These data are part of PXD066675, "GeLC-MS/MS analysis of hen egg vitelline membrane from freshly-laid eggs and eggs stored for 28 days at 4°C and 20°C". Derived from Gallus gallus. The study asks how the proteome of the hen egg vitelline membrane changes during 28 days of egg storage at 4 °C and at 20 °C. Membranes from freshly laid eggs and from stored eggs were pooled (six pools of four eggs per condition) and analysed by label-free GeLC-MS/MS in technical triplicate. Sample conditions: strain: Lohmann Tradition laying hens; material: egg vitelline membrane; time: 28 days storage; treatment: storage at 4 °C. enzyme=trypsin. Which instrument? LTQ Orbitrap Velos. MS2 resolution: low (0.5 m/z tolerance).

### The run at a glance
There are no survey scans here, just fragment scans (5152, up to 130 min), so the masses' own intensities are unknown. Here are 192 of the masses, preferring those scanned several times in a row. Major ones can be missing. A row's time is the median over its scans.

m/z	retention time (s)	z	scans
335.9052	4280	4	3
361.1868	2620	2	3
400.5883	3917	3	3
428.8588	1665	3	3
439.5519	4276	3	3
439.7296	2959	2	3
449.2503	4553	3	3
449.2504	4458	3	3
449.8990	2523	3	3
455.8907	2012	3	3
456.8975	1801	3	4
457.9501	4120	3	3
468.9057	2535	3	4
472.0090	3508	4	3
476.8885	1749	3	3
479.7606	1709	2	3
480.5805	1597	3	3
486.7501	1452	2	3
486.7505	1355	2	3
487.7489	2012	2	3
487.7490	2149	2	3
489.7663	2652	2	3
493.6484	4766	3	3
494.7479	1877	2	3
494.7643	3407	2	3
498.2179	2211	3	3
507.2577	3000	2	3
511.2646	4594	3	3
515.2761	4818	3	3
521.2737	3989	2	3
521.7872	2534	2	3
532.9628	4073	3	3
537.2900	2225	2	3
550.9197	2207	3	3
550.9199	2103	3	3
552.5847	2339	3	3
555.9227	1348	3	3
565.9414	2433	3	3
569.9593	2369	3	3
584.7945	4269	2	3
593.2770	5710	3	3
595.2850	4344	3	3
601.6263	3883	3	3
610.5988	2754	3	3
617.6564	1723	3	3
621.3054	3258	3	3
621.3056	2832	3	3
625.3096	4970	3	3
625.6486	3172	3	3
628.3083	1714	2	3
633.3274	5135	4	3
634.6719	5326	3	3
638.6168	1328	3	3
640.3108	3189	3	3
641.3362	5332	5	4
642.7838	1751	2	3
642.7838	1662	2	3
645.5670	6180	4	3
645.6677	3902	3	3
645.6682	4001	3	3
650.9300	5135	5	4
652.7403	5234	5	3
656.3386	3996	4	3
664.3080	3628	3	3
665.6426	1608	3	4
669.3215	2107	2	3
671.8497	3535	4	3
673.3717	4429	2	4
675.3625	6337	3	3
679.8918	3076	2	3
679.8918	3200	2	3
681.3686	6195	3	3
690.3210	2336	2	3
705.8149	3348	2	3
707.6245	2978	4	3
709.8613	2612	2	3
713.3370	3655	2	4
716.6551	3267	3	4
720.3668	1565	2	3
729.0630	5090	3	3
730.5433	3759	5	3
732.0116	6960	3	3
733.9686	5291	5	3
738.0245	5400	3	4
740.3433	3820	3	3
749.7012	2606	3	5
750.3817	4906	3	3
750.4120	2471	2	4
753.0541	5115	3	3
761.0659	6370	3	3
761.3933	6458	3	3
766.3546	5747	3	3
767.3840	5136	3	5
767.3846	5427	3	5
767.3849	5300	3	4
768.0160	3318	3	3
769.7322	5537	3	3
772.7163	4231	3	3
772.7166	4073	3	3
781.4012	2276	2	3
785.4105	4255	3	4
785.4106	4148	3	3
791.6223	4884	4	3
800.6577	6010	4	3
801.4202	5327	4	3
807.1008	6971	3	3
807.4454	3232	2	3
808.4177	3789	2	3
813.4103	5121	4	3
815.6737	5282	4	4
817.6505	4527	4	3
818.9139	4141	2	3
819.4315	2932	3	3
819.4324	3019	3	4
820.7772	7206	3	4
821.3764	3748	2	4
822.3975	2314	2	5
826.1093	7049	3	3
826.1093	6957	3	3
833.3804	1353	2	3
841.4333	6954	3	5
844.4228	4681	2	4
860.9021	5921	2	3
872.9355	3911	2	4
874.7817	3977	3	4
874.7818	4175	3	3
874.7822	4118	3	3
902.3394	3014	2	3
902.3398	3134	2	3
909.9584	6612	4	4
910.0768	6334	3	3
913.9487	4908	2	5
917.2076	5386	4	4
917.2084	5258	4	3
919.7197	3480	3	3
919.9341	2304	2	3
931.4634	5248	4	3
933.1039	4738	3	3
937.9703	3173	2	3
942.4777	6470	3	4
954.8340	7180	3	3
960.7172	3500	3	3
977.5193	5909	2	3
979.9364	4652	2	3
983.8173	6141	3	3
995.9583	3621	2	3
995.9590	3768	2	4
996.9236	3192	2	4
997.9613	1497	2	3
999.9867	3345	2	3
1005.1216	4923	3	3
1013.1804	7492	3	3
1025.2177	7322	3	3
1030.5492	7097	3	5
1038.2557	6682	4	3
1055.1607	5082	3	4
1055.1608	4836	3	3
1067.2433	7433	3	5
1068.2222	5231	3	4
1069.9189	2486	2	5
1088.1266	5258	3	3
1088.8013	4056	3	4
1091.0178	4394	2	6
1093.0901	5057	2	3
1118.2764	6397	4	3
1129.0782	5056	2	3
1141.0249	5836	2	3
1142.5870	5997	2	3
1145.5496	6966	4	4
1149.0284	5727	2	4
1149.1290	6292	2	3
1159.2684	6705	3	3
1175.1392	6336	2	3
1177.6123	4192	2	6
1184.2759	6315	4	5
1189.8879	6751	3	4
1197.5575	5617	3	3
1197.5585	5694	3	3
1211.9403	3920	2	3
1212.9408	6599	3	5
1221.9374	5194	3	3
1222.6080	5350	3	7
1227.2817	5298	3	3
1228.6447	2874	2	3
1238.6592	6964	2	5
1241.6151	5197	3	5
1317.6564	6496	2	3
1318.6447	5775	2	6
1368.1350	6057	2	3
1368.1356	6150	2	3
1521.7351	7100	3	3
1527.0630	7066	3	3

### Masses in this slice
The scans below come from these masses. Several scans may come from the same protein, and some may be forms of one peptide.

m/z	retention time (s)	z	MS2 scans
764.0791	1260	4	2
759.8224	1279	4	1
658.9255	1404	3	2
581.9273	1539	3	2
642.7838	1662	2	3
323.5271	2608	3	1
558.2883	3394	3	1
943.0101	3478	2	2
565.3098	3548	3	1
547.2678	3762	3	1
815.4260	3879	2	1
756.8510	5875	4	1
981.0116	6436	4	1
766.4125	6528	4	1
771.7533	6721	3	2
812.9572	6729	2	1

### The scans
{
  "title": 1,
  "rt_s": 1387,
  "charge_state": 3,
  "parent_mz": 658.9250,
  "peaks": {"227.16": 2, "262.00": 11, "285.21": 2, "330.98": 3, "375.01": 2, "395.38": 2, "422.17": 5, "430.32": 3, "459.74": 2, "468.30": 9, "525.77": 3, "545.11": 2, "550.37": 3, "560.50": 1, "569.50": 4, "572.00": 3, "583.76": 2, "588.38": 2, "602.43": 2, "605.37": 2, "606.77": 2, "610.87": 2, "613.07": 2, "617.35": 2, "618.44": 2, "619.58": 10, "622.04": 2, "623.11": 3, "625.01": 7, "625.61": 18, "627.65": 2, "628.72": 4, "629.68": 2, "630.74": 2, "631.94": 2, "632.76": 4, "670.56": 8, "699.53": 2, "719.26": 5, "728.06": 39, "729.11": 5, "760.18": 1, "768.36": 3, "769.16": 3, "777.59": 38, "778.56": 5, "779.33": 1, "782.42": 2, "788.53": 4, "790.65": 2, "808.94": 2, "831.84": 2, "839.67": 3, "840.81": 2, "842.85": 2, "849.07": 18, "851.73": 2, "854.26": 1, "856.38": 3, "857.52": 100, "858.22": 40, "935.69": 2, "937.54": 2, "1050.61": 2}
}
Plausible peptides:
* TC[Carbamidomethyl]C[Carbamidomethyl]VDTTSDFHTC[Carbamidomethyl]QDK (confidence 0.99)
Source protein: Gallinacin-11 (GAL11, Q6IV20)
Fragment annotation: 857.52 y14++ or b14++, 728.06 y12++, 777.59 y13++, 625.61 y15+++, 262.00 b2 or y2, 619.58 y10++ or y15-H2O+++, 468.30 y7++, 670.56 y11++, 422.17 b3, 788.53 y6, 569.50 y9++, 550.37 y4, 525.77 y8++, 937.54 y15++

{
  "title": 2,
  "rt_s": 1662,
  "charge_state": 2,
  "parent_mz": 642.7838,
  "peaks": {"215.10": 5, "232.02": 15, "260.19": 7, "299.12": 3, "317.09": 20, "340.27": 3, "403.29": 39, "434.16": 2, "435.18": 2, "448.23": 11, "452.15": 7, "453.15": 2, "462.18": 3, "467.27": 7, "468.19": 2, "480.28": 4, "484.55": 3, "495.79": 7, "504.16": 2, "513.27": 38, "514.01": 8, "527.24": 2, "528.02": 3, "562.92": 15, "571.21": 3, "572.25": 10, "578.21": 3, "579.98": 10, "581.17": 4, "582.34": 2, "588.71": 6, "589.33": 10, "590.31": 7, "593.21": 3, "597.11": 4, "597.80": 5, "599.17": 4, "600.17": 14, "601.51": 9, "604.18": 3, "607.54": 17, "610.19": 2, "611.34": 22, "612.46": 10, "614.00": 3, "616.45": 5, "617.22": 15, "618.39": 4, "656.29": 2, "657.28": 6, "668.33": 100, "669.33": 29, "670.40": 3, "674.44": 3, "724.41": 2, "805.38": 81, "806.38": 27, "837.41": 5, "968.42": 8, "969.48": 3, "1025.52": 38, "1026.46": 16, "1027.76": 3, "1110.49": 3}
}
Plausible peptides:
* C[Carbamidomethyl]VGYHGYC[Carbamidomethyl]IR (confidence 0.99)
Source protein: Gallinacin-11 (GAL11, Q6IV20)
Fragment annotation: 668.33 y5, 805.38 y6, 403.29 y6++, 513.27 y8++, 1025.52 y8, 669.33 y5 isotope, 806.38 y6 isotope, 611.34 y4, 317.09 b3, 1026.46 y8 isotope, 562.92 y9++, 232.02 a2, 617.22 b5, 448.23 y3, 612.46 y4 isotope, 968.42 y7, 452.15 a4, 260.19 b2, 837.41 b7, 599.17 b5-H2O, 480.28 b4, 618.39 b5 isotope, 593.21 y4-H2O, 299.12 b3-H2O, 969.48 y7 isotope, 1110.49 b9, 462.18 b4-H2O, 656.29 b6-H2O

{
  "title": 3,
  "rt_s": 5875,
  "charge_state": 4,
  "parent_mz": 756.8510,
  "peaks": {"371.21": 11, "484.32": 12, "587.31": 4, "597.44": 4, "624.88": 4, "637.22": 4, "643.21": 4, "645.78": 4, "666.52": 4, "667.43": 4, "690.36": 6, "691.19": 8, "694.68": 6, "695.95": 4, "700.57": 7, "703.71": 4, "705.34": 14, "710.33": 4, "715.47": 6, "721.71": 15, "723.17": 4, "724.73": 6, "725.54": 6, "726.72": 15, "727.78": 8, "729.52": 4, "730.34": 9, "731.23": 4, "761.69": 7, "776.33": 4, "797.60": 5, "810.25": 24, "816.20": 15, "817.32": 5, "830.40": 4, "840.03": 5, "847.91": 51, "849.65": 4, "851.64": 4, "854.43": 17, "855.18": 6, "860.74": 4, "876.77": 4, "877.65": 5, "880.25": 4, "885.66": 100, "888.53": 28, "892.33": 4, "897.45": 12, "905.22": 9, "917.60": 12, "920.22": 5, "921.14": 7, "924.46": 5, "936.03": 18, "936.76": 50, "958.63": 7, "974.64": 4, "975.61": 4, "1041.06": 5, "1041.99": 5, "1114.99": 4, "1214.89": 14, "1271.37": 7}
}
Plausible peptides:
* ASAWGSHNC[Carbamidomethyl]GHGEDAGVVC[Carbamidomethyl]AGFAELLPVR (confidence 0.90)
Source protein: Soluble scavenger receptor cysteine-rich domain-containing protein SSC5D (CD163L, A0A8V0XR98)
Fragment annotation: 885.66 b26+++, 810.25 b24+++, 726.72 y6, 1214.89 b24++, 484.32 y4, 371.21 y3, 727.78 y6 isotope, 1041.06 b21++, 797.60 y7, 597.44 y5

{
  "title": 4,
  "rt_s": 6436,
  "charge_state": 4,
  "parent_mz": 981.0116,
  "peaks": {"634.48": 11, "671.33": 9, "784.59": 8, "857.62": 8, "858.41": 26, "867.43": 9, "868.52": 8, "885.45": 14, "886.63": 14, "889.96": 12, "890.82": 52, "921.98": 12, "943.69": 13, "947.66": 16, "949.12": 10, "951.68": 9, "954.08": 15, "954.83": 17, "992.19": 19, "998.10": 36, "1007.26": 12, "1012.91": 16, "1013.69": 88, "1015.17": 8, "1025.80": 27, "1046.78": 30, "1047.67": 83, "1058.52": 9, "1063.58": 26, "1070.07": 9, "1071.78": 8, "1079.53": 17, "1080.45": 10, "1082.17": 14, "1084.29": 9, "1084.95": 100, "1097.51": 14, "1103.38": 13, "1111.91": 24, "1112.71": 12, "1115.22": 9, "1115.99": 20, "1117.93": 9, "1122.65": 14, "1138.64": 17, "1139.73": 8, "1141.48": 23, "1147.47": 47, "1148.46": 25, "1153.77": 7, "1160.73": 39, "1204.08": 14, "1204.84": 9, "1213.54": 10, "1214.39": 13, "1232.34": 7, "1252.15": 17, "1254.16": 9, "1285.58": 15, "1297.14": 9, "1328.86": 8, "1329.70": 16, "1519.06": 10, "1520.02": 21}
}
Plausible peptides:
* APDC[Carbamidomethyl]GGILTPLGLSYLAEVSKPHAEVVLRQDLM[Oxidation]AQR (confidence 0.90)
Source protein: OvoglobulinG2 type AA (G2, I0J172)
Fragment annotation: 1147.47 y20++, 1111.91 y19++ or b22-H2O++, 954.08 y16++, 1285.58 y22++, 1204.08 y21++, 885.45 b9, 634.48 y5, 1519.06 y27++, 1213.54 y33+++, 671.33 b7, 867.43 b9-H2O, 1328.86 y23++

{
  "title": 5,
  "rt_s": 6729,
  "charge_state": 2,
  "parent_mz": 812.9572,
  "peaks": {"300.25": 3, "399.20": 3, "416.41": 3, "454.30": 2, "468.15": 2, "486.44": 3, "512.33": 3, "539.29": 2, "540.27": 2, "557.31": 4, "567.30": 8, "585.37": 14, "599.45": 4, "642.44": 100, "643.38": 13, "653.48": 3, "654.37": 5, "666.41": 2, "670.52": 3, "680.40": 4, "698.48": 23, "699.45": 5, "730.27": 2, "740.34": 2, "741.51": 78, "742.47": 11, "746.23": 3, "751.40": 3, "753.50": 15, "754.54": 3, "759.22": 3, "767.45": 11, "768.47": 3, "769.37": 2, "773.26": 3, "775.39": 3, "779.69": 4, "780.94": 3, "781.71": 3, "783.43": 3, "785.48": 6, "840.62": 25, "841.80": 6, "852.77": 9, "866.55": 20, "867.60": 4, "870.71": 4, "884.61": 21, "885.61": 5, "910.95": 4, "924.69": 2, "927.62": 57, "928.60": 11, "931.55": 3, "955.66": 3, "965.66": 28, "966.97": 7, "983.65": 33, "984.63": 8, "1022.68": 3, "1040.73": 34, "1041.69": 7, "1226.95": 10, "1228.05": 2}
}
Plausible peptides:
* VADLWLSVVPEAGLR (confidence 0.99)
Source protein: a variant or close relative of OvoglobulinG2 type AA (G2, I0J172)
Fragment annotation: 642.44 y6, 741.51 y7, 927.62 y9, 1040.73 y10, 983.65 b9, 965.66 b9-H2O, 840.62 y8, 698.48 b6, 884.61 b8, 866.55 b8-H2O, 585.37 b5, 643.38 y6 isotope, 928.60 y9 isotope, 742.47 y7 isotope, 767.45 b7-H2O, 1226.95 y11, 984.63 b9 isotope, 567.30 b5-H2O, 1041.69 y10 isotope, 841.80 y8 isotope, 785.48 b7, 885.61 b8 isotope, 699.45 b6 isotope, 867.60 b8-H2O isotope, 680.40 b6-H2O, 557.31 a5, 1022.68 y10-H2O, 955.66 a9, 416.41 y4, 768.47 b7-H2O isotope, 1228.05 y11 isotope

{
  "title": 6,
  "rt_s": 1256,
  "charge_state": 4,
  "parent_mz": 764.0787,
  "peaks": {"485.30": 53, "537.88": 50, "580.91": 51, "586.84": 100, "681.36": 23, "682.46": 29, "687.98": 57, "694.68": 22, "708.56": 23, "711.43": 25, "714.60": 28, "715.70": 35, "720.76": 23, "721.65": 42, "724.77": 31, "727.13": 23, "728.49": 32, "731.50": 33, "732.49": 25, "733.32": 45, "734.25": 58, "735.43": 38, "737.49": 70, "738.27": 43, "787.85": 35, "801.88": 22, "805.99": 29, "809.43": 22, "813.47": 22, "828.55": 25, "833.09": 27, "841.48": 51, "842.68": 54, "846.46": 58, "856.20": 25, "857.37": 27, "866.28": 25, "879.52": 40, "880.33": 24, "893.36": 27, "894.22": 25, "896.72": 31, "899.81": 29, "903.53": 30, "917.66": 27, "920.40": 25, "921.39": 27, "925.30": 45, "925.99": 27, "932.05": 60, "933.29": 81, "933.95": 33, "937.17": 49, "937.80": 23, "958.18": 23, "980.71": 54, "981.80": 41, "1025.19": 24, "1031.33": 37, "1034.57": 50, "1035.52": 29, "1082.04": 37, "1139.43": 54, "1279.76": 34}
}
Plausible peptides:
* QKTC[Carbamidomethyl]C[Carbamidomethyl]VDTTSDFHTC[Carbamidomethyl]QDKGGHC[Carbamidomethyl]VSPK (confidence 0.99)
Source protein: Gallinacin-11 (GAL11, Q6IV20)
Fragment annotation: 586.84 y15+++, 933.29 y24+++, 737.49 y13++, 687.98 y18+++, 1139.43 y20++, 980.71 y17++, 841.48 y8 or b14++, 537.88 y14+++, 937.17 y16++, 721.65 y19+++, 879.52 y15++, 1031.33 y18++, 805.99 y14++, 921.39 b15++, 727.13 y6

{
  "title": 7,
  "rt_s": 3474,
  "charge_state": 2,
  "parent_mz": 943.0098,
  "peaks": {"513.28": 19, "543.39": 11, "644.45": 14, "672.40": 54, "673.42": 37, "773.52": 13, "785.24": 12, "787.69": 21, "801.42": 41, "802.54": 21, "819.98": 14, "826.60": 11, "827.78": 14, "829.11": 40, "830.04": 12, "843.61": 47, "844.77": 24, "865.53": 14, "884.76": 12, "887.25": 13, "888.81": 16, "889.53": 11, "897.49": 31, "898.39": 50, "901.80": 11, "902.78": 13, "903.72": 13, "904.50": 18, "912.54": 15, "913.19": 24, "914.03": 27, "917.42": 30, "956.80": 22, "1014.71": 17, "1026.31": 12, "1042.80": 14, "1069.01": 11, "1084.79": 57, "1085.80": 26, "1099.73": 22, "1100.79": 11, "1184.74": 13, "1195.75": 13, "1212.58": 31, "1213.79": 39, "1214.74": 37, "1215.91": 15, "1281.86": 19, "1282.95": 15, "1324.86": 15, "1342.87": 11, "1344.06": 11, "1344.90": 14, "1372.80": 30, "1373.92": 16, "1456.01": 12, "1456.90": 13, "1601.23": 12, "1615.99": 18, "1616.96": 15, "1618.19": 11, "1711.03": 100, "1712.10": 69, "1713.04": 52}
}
Plausible peptides:
* IRC[Carbamidomethyl]LEEQLGLC[Carbamidomethyl]PLKR (confidence 0.99)
Source protein: Gallinacin-11 (GAL11, Q6IV20)
Fragment annotation: 1711.03 b14, 1712.10 b14 isotope, 1084.79 y9, 672.40 b5, 843.61 y7, 801.42 b6, 1213.79 y10, 1212.58 b10, 1372.80 b11, 1085.80 y9 isotope, 844.77 y7 isotope, 956.80 y8, 1099.73 b9, 802.54 b6 isotope, 513.28 y4, 1615.99 y13, 1373.92 b11 isotope, 1616.96 y13 isotope, 1324.86 y11-H2O, 912.54 b7-NH3, 644.45 a5, 1042.80 b8, 1195.75 b10-NH3 or y10-H2O, 1456.90 y12 isotope, 773.52 a6, 1456.01 y12, 1344.06 y11 isotope, 1342.87 y11, 1100.79 b9 isotope, 543.39 b4, 826.60 y7-NH3

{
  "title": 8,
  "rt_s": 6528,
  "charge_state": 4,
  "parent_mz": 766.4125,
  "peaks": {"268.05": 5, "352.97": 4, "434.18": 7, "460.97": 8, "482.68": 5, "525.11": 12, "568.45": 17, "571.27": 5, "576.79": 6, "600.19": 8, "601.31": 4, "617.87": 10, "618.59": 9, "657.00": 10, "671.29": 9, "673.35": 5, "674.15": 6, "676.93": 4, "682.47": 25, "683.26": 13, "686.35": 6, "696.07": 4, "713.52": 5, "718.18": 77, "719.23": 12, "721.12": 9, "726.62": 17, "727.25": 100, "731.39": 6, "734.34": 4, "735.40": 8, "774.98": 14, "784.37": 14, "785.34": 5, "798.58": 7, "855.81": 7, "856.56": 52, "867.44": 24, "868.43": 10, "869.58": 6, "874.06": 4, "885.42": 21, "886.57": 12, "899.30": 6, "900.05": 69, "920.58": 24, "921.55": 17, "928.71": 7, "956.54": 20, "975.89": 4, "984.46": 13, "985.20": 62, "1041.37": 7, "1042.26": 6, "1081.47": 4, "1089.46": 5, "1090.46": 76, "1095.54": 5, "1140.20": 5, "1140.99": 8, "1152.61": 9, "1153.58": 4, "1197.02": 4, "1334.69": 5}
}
Compared with scan 4, the neutral mass is about 858.40 Da lighter. The peaks in common include that scan's b7 and b9. Shifted by that mass, divided by the ion's charge: that scan's y16++ to 525.11 (y9++ here), y20++ to 718.18 (y13++ here).
Plausible peptides:
* APDC[Carbamidomethyl]GGILTPLGLSYLAEVSKPHAEVVLR (confidence 0.99)
Source protein: OvoglobulinG2 type AA (G2, I0J172)
Fragment annotation: 718.18 y13++, 682.47 y12++, 867.44 b9-H2O, 920.58 y8, 885.42 b9, 956.54 y17++, 921.55 y8 isotope, 568.45 y10++, 784.37 b8, 984.46 y18++, 886.57 b9 isotope, 525.11 y9++, 657.00 y18+++, 868.43 b9-H2O isotope, 617.87 y11++, 671.29 b7, 1152.61 b12, 600.19 y16+++, 460.97 y8++, 1041.37 y19++, 686.35 y6, 1334.69 b14-H2O, 1140.20 y21++, 1095.54 b11, 785.34 b8 isotope, 1153.58 b12 isotope, 1197.02 y22++, 676.93 b14++

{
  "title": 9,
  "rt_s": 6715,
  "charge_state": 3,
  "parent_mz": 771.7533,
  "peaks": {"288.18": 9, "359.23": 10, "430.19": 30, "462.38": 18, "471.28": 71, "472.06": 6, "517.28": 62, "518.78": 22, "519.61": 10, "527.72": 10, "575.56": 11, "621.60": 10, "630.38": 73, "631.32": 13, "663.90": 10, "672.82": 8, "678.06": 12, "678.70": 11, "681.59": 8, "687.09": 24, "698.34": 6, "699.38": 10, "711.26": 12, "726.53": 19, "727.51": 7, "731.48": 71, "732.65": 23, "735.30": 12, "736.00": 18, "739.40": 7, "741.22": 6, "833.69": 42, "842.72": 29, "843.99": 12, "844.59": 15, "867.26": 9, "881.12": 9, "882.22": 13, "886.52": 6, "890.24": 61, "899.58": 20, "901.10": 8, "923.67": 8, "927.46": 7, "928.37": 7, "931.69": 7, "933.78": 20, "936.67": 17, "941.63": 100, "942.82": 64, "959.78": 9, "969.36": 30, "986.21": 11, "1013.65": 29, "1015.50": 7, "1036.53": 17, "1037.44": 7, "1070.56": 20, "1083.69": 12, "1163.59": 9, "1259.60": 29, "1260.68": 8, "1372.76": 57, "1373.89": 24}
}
Plausible peptides:
* ITQVGSLYH[Oxidation]EDLPITLSAALR (confidence 0.75)
Source protein: OvoglobulinG2 type AA (G2, I0J172), if the peptide is right
Fragment annotation: 941.63 y9, 630.38 y6, 731.48 y7, 471.28 y9++ or a5, 942.82 y9 isotope, 517.28 y5, 890.24 b16-H2O++, 1372.76 b12, 833.69 b15-H2O++, 430.19 y4, 842.72 b15++, 1259.60 b11, 1013.65 b19++, 1373.89 b12 isotope, 687.09 b12++, 732.65 y7 isotope, 1070.56 b20++, 726.53 y13++ or b13-H2O++, 936.67 y17++, 844.59 y8, 631.32 y6 isotope, 735.30 b13++, 678.06 b12-H2O++, 986.21 y18++, 699.38 b7, 527.72 y10++, 359.23 y3, 288.18 y2, 923.67 y9-H2O, 1260.68 b11 isotope, 927.46 y17-H2O++, 1015.50 b9

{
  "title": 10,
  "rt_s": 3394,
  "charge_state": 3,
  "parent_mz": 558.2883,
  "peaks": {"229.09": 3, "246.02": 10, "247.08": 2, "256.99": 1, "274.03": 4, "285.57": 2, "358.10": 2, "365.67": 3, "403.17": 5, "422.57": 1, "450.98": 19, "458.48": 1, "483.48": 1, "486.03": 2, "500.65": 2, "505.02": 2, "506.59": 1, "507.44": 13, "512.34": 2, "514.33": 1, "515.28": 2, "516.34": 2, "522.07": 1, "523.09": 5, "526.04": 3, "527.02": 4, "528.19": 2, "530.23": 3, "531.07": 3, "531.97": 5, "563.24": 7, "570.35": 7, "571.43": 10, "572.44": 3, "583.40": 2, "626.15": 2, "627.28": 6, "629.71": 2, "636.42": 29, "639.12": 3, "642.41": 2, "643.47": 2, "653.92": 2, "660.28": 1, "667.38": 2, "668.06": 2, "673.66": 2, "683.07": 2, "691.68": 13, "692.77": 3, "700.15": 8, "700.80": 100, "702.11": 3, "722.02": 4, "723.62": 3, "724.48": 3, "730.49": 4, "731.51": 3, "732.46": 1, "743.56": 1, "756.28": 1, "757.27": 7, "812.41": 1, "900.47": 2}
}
Plausible peptides:
* C[Carbamidomethyl]LEEQLGLC[Carbamidomethyl]PLK[Carbamidomethyl]R (confidence 0.70)
Source protein: Gallinacin-11 (GAL11, Q6IV20), if the peptide is right
Fragment annotation: 700.80 y11++, 450.98 y7++, 507.44 y8++, 691.68 y11-H2O++ or y11-NH3++, 246.02 a2, 571.43 y9++, 570.35 y4, 403.17 b3, 274.03 b2, 730.49 y5

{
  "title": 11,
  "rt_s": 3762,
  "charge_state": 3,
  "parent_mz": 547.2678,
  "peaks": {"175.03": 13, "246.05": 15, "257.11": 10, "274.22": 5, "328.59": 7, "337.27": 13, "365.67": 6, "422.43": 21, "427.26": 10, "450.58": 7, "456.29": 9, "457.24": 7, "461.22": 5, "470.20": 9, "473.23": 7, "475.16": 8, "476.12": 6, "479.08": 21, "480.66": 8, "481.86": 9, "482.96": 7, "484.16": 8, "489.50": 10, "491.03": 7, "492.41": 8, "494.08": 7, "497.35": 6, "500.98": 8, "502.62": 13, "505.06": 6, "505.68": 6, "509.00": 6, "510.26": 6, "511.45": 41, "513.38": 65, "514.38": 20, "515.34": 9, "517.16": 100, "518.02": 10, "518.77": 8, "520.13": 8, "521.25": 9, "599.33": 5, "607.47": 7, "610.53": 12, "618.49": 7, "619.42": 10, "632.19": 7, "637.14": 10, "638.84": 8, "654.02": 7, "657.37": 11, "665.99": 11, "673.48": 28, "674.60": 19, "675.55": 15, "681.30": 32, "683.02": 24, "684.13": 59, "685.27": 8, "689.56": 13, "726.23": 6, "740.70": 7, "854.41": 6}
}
Compared with scan 7, the neutral mass is about 245.22 Da lighter. Recurring here: that scan's y4. Shifted by that mass: scan 7's b5 to 427.26 (b3 here), b9 to 854.41 (b7 here).
Plausible peptides:
* C[Carbamidomethyl]LEEQLGLC[Carbamidomethyl]PLKR with an aluminium ion in place of three protons (+23.958 Da) (unlocalised) (confidence 0.90)
Source protein: Gallinacin-11 (GAL11, Q6IV20)
Fragment annotation: 513.38 y4, 684.13 b5 or y11++, 673.48 y5, 422.43 y7++, 479.08 y8++, 514.38 y4 isotope, 246.05 a2, 175.03 y1, 337.27 y5++, 427.26 b3, 475.16 b8-H2O++, 484.16 b8++, 607.47 y10++, 854.41 b7, 274.22 b2

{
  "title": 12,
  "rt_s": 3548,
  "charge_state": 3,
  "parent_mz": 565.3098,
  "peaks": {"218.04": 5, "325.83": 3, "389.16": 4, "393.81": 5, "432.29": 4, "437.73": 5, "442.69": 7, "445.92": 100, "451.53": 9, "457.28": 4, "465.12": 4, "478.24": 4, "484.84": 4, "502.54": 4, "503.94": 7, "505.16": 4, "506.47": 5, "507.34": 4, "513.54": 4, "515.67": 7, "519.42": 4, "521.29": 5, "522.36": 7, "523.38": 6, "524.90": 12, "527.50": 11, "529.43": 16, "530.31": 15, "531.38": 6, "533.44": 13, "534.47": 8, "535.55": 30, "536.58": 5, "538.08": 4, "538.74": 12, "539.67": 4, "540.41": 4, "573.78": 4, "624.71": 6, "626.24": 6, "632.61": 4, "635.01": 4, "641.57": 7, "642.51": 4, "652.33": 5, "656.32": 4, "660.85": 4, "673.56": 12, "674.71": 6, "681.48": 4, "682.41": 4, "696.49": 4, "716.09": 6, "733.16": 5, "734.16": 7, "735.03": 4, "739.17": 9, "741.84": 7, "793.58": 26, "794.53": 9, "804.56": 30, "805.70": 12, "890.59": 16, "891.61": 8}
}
Plausible peptides:
* VKVTVNYPPYISDAK (confidence 0.99)
Source protein: Protein CEPU-1 (Q90773)
Fragment annotation: 445.92 y8++, 804.56 b7, 793.58 y7, 890.59 y8, 533.44 y5, 805.70 b7 isotope, 527.50 b5 or y9++, 451.53 b8++, 794.53 y7 isotope, 739.17 b13++, 891.61 y8 isotope, 641.57 b6, 734.16 y13++, 696.49 y6, 681.48 b12++, 642.51 b6 isotope

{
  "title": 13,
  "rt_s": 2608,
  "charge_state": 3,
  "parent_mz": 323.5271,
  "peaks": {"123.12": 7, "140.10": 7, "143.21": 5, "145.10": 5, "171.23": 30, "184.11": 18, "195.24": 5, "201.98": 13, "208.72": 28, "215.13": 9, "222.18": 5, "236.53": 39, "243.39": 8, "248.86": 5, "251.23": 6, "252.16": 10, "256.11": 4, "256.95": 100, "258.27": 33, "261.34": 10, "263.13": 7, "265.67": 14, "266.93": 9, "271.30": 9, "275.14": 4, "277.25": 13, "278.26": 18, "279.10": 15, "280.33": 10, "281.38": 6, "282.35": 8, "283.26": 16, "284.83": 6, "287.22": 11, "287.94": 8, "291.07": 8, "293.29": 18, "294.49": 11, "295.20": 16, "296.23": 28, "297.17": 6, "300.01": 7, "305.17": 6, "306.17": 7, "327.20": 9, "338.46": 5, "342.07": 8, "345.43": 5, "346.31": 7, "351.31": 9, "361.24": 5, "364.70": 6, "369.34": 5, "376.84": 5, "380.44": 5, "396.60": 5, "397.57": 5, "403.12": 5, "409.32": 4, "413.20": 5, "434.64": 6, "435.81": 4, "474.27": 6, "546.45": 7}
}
Plausible peptides: no peptide assigned

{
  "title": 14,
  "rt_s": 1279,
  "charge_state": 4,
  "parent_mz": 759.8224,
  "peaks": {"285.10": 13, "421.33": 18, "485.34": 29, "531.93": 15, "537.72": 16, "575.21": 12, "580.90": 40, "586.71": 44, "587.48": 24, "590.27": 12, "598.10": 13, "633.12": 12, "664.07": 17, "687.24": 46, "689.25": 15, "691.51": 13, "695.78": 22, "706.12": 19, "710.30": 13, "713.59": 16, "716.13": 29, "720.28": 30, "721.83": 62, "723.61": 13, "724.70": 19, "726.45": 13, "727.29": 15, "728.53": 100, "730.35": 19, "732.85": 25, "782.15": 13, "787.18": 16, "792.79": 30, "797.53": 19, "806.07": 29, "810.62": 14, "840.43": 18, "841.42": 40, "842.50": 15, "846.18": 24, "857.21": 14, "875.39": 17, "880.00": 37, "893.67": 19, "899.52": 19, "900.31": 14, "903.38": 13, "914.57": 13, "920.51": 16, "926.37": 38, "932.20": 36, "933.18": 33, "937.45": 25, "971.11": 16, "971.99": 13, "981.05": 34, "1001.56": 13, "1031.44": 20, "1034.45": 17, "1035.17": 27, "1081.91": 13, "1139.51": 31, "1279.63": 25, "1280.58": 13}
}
Against scan 6, this peptide measures about 17.03 Da lighter. The peaks in common include scan 6's y6, y14++, y15+++ and y18++.
Plausible peptides:
* [Gln->pyro-Glu]-QKTC[Carbamidomethyl]C[Carbamidomethyl]VDTTSDFHTC[Carbamidomethyl]QDKGGHC[Carbamidomethyl]VSPK (confidence 0.99)
Source protein: Gallinacin-11 (GAL11, Q6IV20)
Fragment annotation: 728.53 y13-H2O++, 586.71 y15+++, 841.42 y8, 932.20 b24+++, 485.34 y9++, 806.07 y14++, 1279.63 b11, 732.85 b18+++, 846.18 y22+++, 1031.44 y18++, 421.33 y8++, 875.39 b7, 1034.45 b17++, 842.50 y8 isotope, 727.29 y6, 1081.91 y19++, 710.30 y6-NH3, 1280.58 b11 isotope, 590.27 y5

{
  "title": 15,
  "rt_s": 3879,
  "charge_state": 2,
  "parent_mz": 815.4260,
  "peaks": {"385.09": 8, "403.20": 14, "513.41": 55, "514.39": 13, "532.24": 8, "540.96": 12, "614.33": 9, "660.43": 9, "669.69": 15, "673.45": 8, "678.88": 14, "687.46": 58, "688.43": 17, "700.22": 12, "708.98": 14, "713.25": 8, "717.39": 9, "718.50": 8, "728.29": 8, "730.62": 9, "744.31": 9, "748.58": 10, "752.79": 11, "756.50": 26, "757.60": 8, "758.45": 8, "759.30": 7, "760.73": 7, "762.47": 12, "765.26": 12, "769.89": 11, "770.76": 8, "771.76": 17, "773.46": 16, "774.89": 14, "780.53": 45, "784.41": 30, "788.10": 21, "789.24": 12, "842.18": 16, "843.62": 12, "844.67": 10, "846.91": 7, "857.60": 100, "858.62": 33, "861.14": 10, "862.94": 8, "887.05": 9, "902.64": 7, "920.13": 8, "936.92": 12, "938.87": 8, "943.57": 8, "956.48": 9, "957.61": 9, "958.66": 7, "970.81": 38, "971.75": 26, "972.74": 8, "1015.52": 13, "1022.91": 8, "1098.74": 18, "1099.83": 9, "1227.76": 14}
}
Plausible peptides:
* C[Carbamidomethyl]LEEQLGLC[Propionamide]PLKR (confidence 0.90)
Source protein: Gallinacin-11 (GAL11, Q6IV20)
Fragment annotation: 857.60 y7, 687.46 y5, 513.41 y4, 970.81 y8, 858.62 y7 isotope, 971.75 y8 isotope, 1098.74 y9, 688.43 y5 isotope, 773.46 b6, 403.20 b3, 1227.76 y10, 514.39 y4 isotope, 660.43 b5, 1099.83 y9 isotope, 532.24 b4, 943.57 b8, 385.09 b3-H2O

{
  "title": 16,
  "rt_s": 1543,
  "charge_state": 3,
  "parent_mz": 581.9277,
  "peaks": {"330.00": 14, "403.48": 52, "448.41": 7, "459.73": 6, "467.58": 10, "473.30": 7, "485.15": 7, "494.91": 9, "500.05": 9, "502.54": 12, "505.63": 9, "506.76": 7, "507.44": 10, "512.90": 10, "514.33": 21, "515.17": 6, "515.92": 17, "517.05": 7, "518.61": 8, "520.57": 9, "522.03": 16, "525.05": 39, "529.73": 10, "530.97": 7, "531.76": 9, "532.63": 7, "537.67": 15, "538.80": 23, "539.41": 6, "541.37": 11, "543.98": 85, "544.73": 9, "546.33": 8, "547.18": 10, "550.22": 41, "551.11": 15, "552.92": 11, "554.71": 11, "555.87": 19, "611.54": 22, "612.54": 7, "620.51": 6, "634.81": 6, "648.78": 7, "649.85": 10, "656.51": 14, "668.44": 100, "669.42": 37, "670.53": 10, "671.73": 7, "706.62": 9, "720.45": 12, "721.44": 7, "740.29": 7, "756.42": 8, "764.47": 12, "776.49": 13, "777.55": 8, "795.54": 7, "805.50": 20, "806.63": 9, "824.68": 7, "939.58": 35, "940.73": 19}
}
Against scan 2, this peptide measures about 459.21 Da heavier. Recurring here: that scan's y3, y4, y5, y6 and y6++. Moved by the same mass: scan 2's b3 to 776.49 (b7 here), b4 to 939.58 (b8 here).
Plausible peptides:
* DTSRC[Carbamidomethyl]VGYHGYC[Carbamidomethyl]IR (confidence 0.99)
Source protein: Gallinacin-11 (GAL11, Q6IV20)
Fragment annotation: 668.44 y5, 543.98 y13+++, 403.48 y6++, 669.42 y5 isotope, 939.58 b8, 538.80 b9++, 611.54 y4, 805.50 y6, 940.73 b8 isotope, 776.49 b7, 764.47 y12++, 806.63 y6 isotope, 777.55 b7 isotope, 448.41 y3, 612.54 y4 isotope, 620.51 b5

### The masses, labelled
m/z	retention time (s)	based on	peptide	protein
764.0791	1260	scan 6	QKTC[Carbamidomethyl]C[Carbamidomethyl]VDTTSDFHTC[Carbamidomethyl]QDKGGHC[Carbamidomethyl]VSPK	GAL11
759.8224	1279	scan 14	[Gln->pyro-Glu]-QKTC[Carbamidomethyl]C[Carbamidomethyl]VDTTSDFHTC[Carbamidomethyl]QDKGGHC[Carbamidomethyl]VSPK	GAL11
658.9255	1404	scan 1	TC[Carbamidomethyl]C[Carbamidomethyl]VDTTSDFHTC[Carbamidomethyl]QDK	GAL11
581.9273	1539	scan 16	DTSRC[Carbamidomethyl]VGYHGYC[Carbamidomethyl]IR	GAL11
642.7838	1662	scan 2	C[Carbamidomethyl]VGYHGYC[Carbamidomethyl]IR	GAL11
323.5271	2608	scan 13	no label	-
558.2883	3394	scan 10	C[Carbamidomethyl]LEEQLGLC[Carbamidomethyl]PLK[Carbamidomethyl]R (uncertain)	GAL11, if the peptide is right
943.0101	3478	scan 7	IRC[Carbamidomethyl]LEEQLGLC[Carbamidomethyl]PLKR	GAL11
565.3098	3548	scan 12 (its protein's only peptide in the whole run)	VKVTVNYPPYISDAK	Protein CEPU-1 (Q90773) (rests on one peptide)
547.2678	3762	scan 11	C[Carbamidomethyl]LEEQLGLC[Carbamidomethyl]PLKR plus an aluminium ion in place of three protons (+23.958 Da), site not determined	GAL11
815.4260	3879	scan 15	C[Carbamidomethyl]LEEQLGLC[Propionamide]PLKR	GAL11
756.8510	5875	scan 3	ASAWGSHNC[Carbamidomethyl]GHGEDAGVVC[Carbamidomethyl]AGFAELLPVR	CD163L
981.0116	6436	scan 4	APDC[Carbamidomethyl]GGILTPLGLSYLAEVSKPHAEVVLRQDLM[Oxidation]AQR	OvoglobulinG2 type AA (I0J172)
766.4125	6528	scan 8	APDC[Carbamidomethyl]GGILTPLGLSYLAEVSKPHAEVVLR	OvoglobulinG2 type AA (I0J172)
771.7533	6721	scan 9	ITQVGSLYH[Oxidation]EDLPITLSAALR (uncertain)	OvoglobulinG2 type AA (I0J172), if the peptide is right
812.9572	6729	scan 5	VADLWLSVVPEAGLR	a variant or close relative of OvoglobulinG2 type AA (I0J172)

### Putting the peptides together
- Scans 1, 2, 6, 7, 11, 14, 15 and 16: 6 peptides of Gallinacin-11 (GAL11, Q6IV20). These scans cover residues 26-39 and 57-97 of its 104 residues. Scan 10 may belong here too.
- Scans 4, 5 and 8: 3 peptides of OvoglobulinG2 type AA (G2, I0J172) or of its close relatives. Scan 9 may belong here too.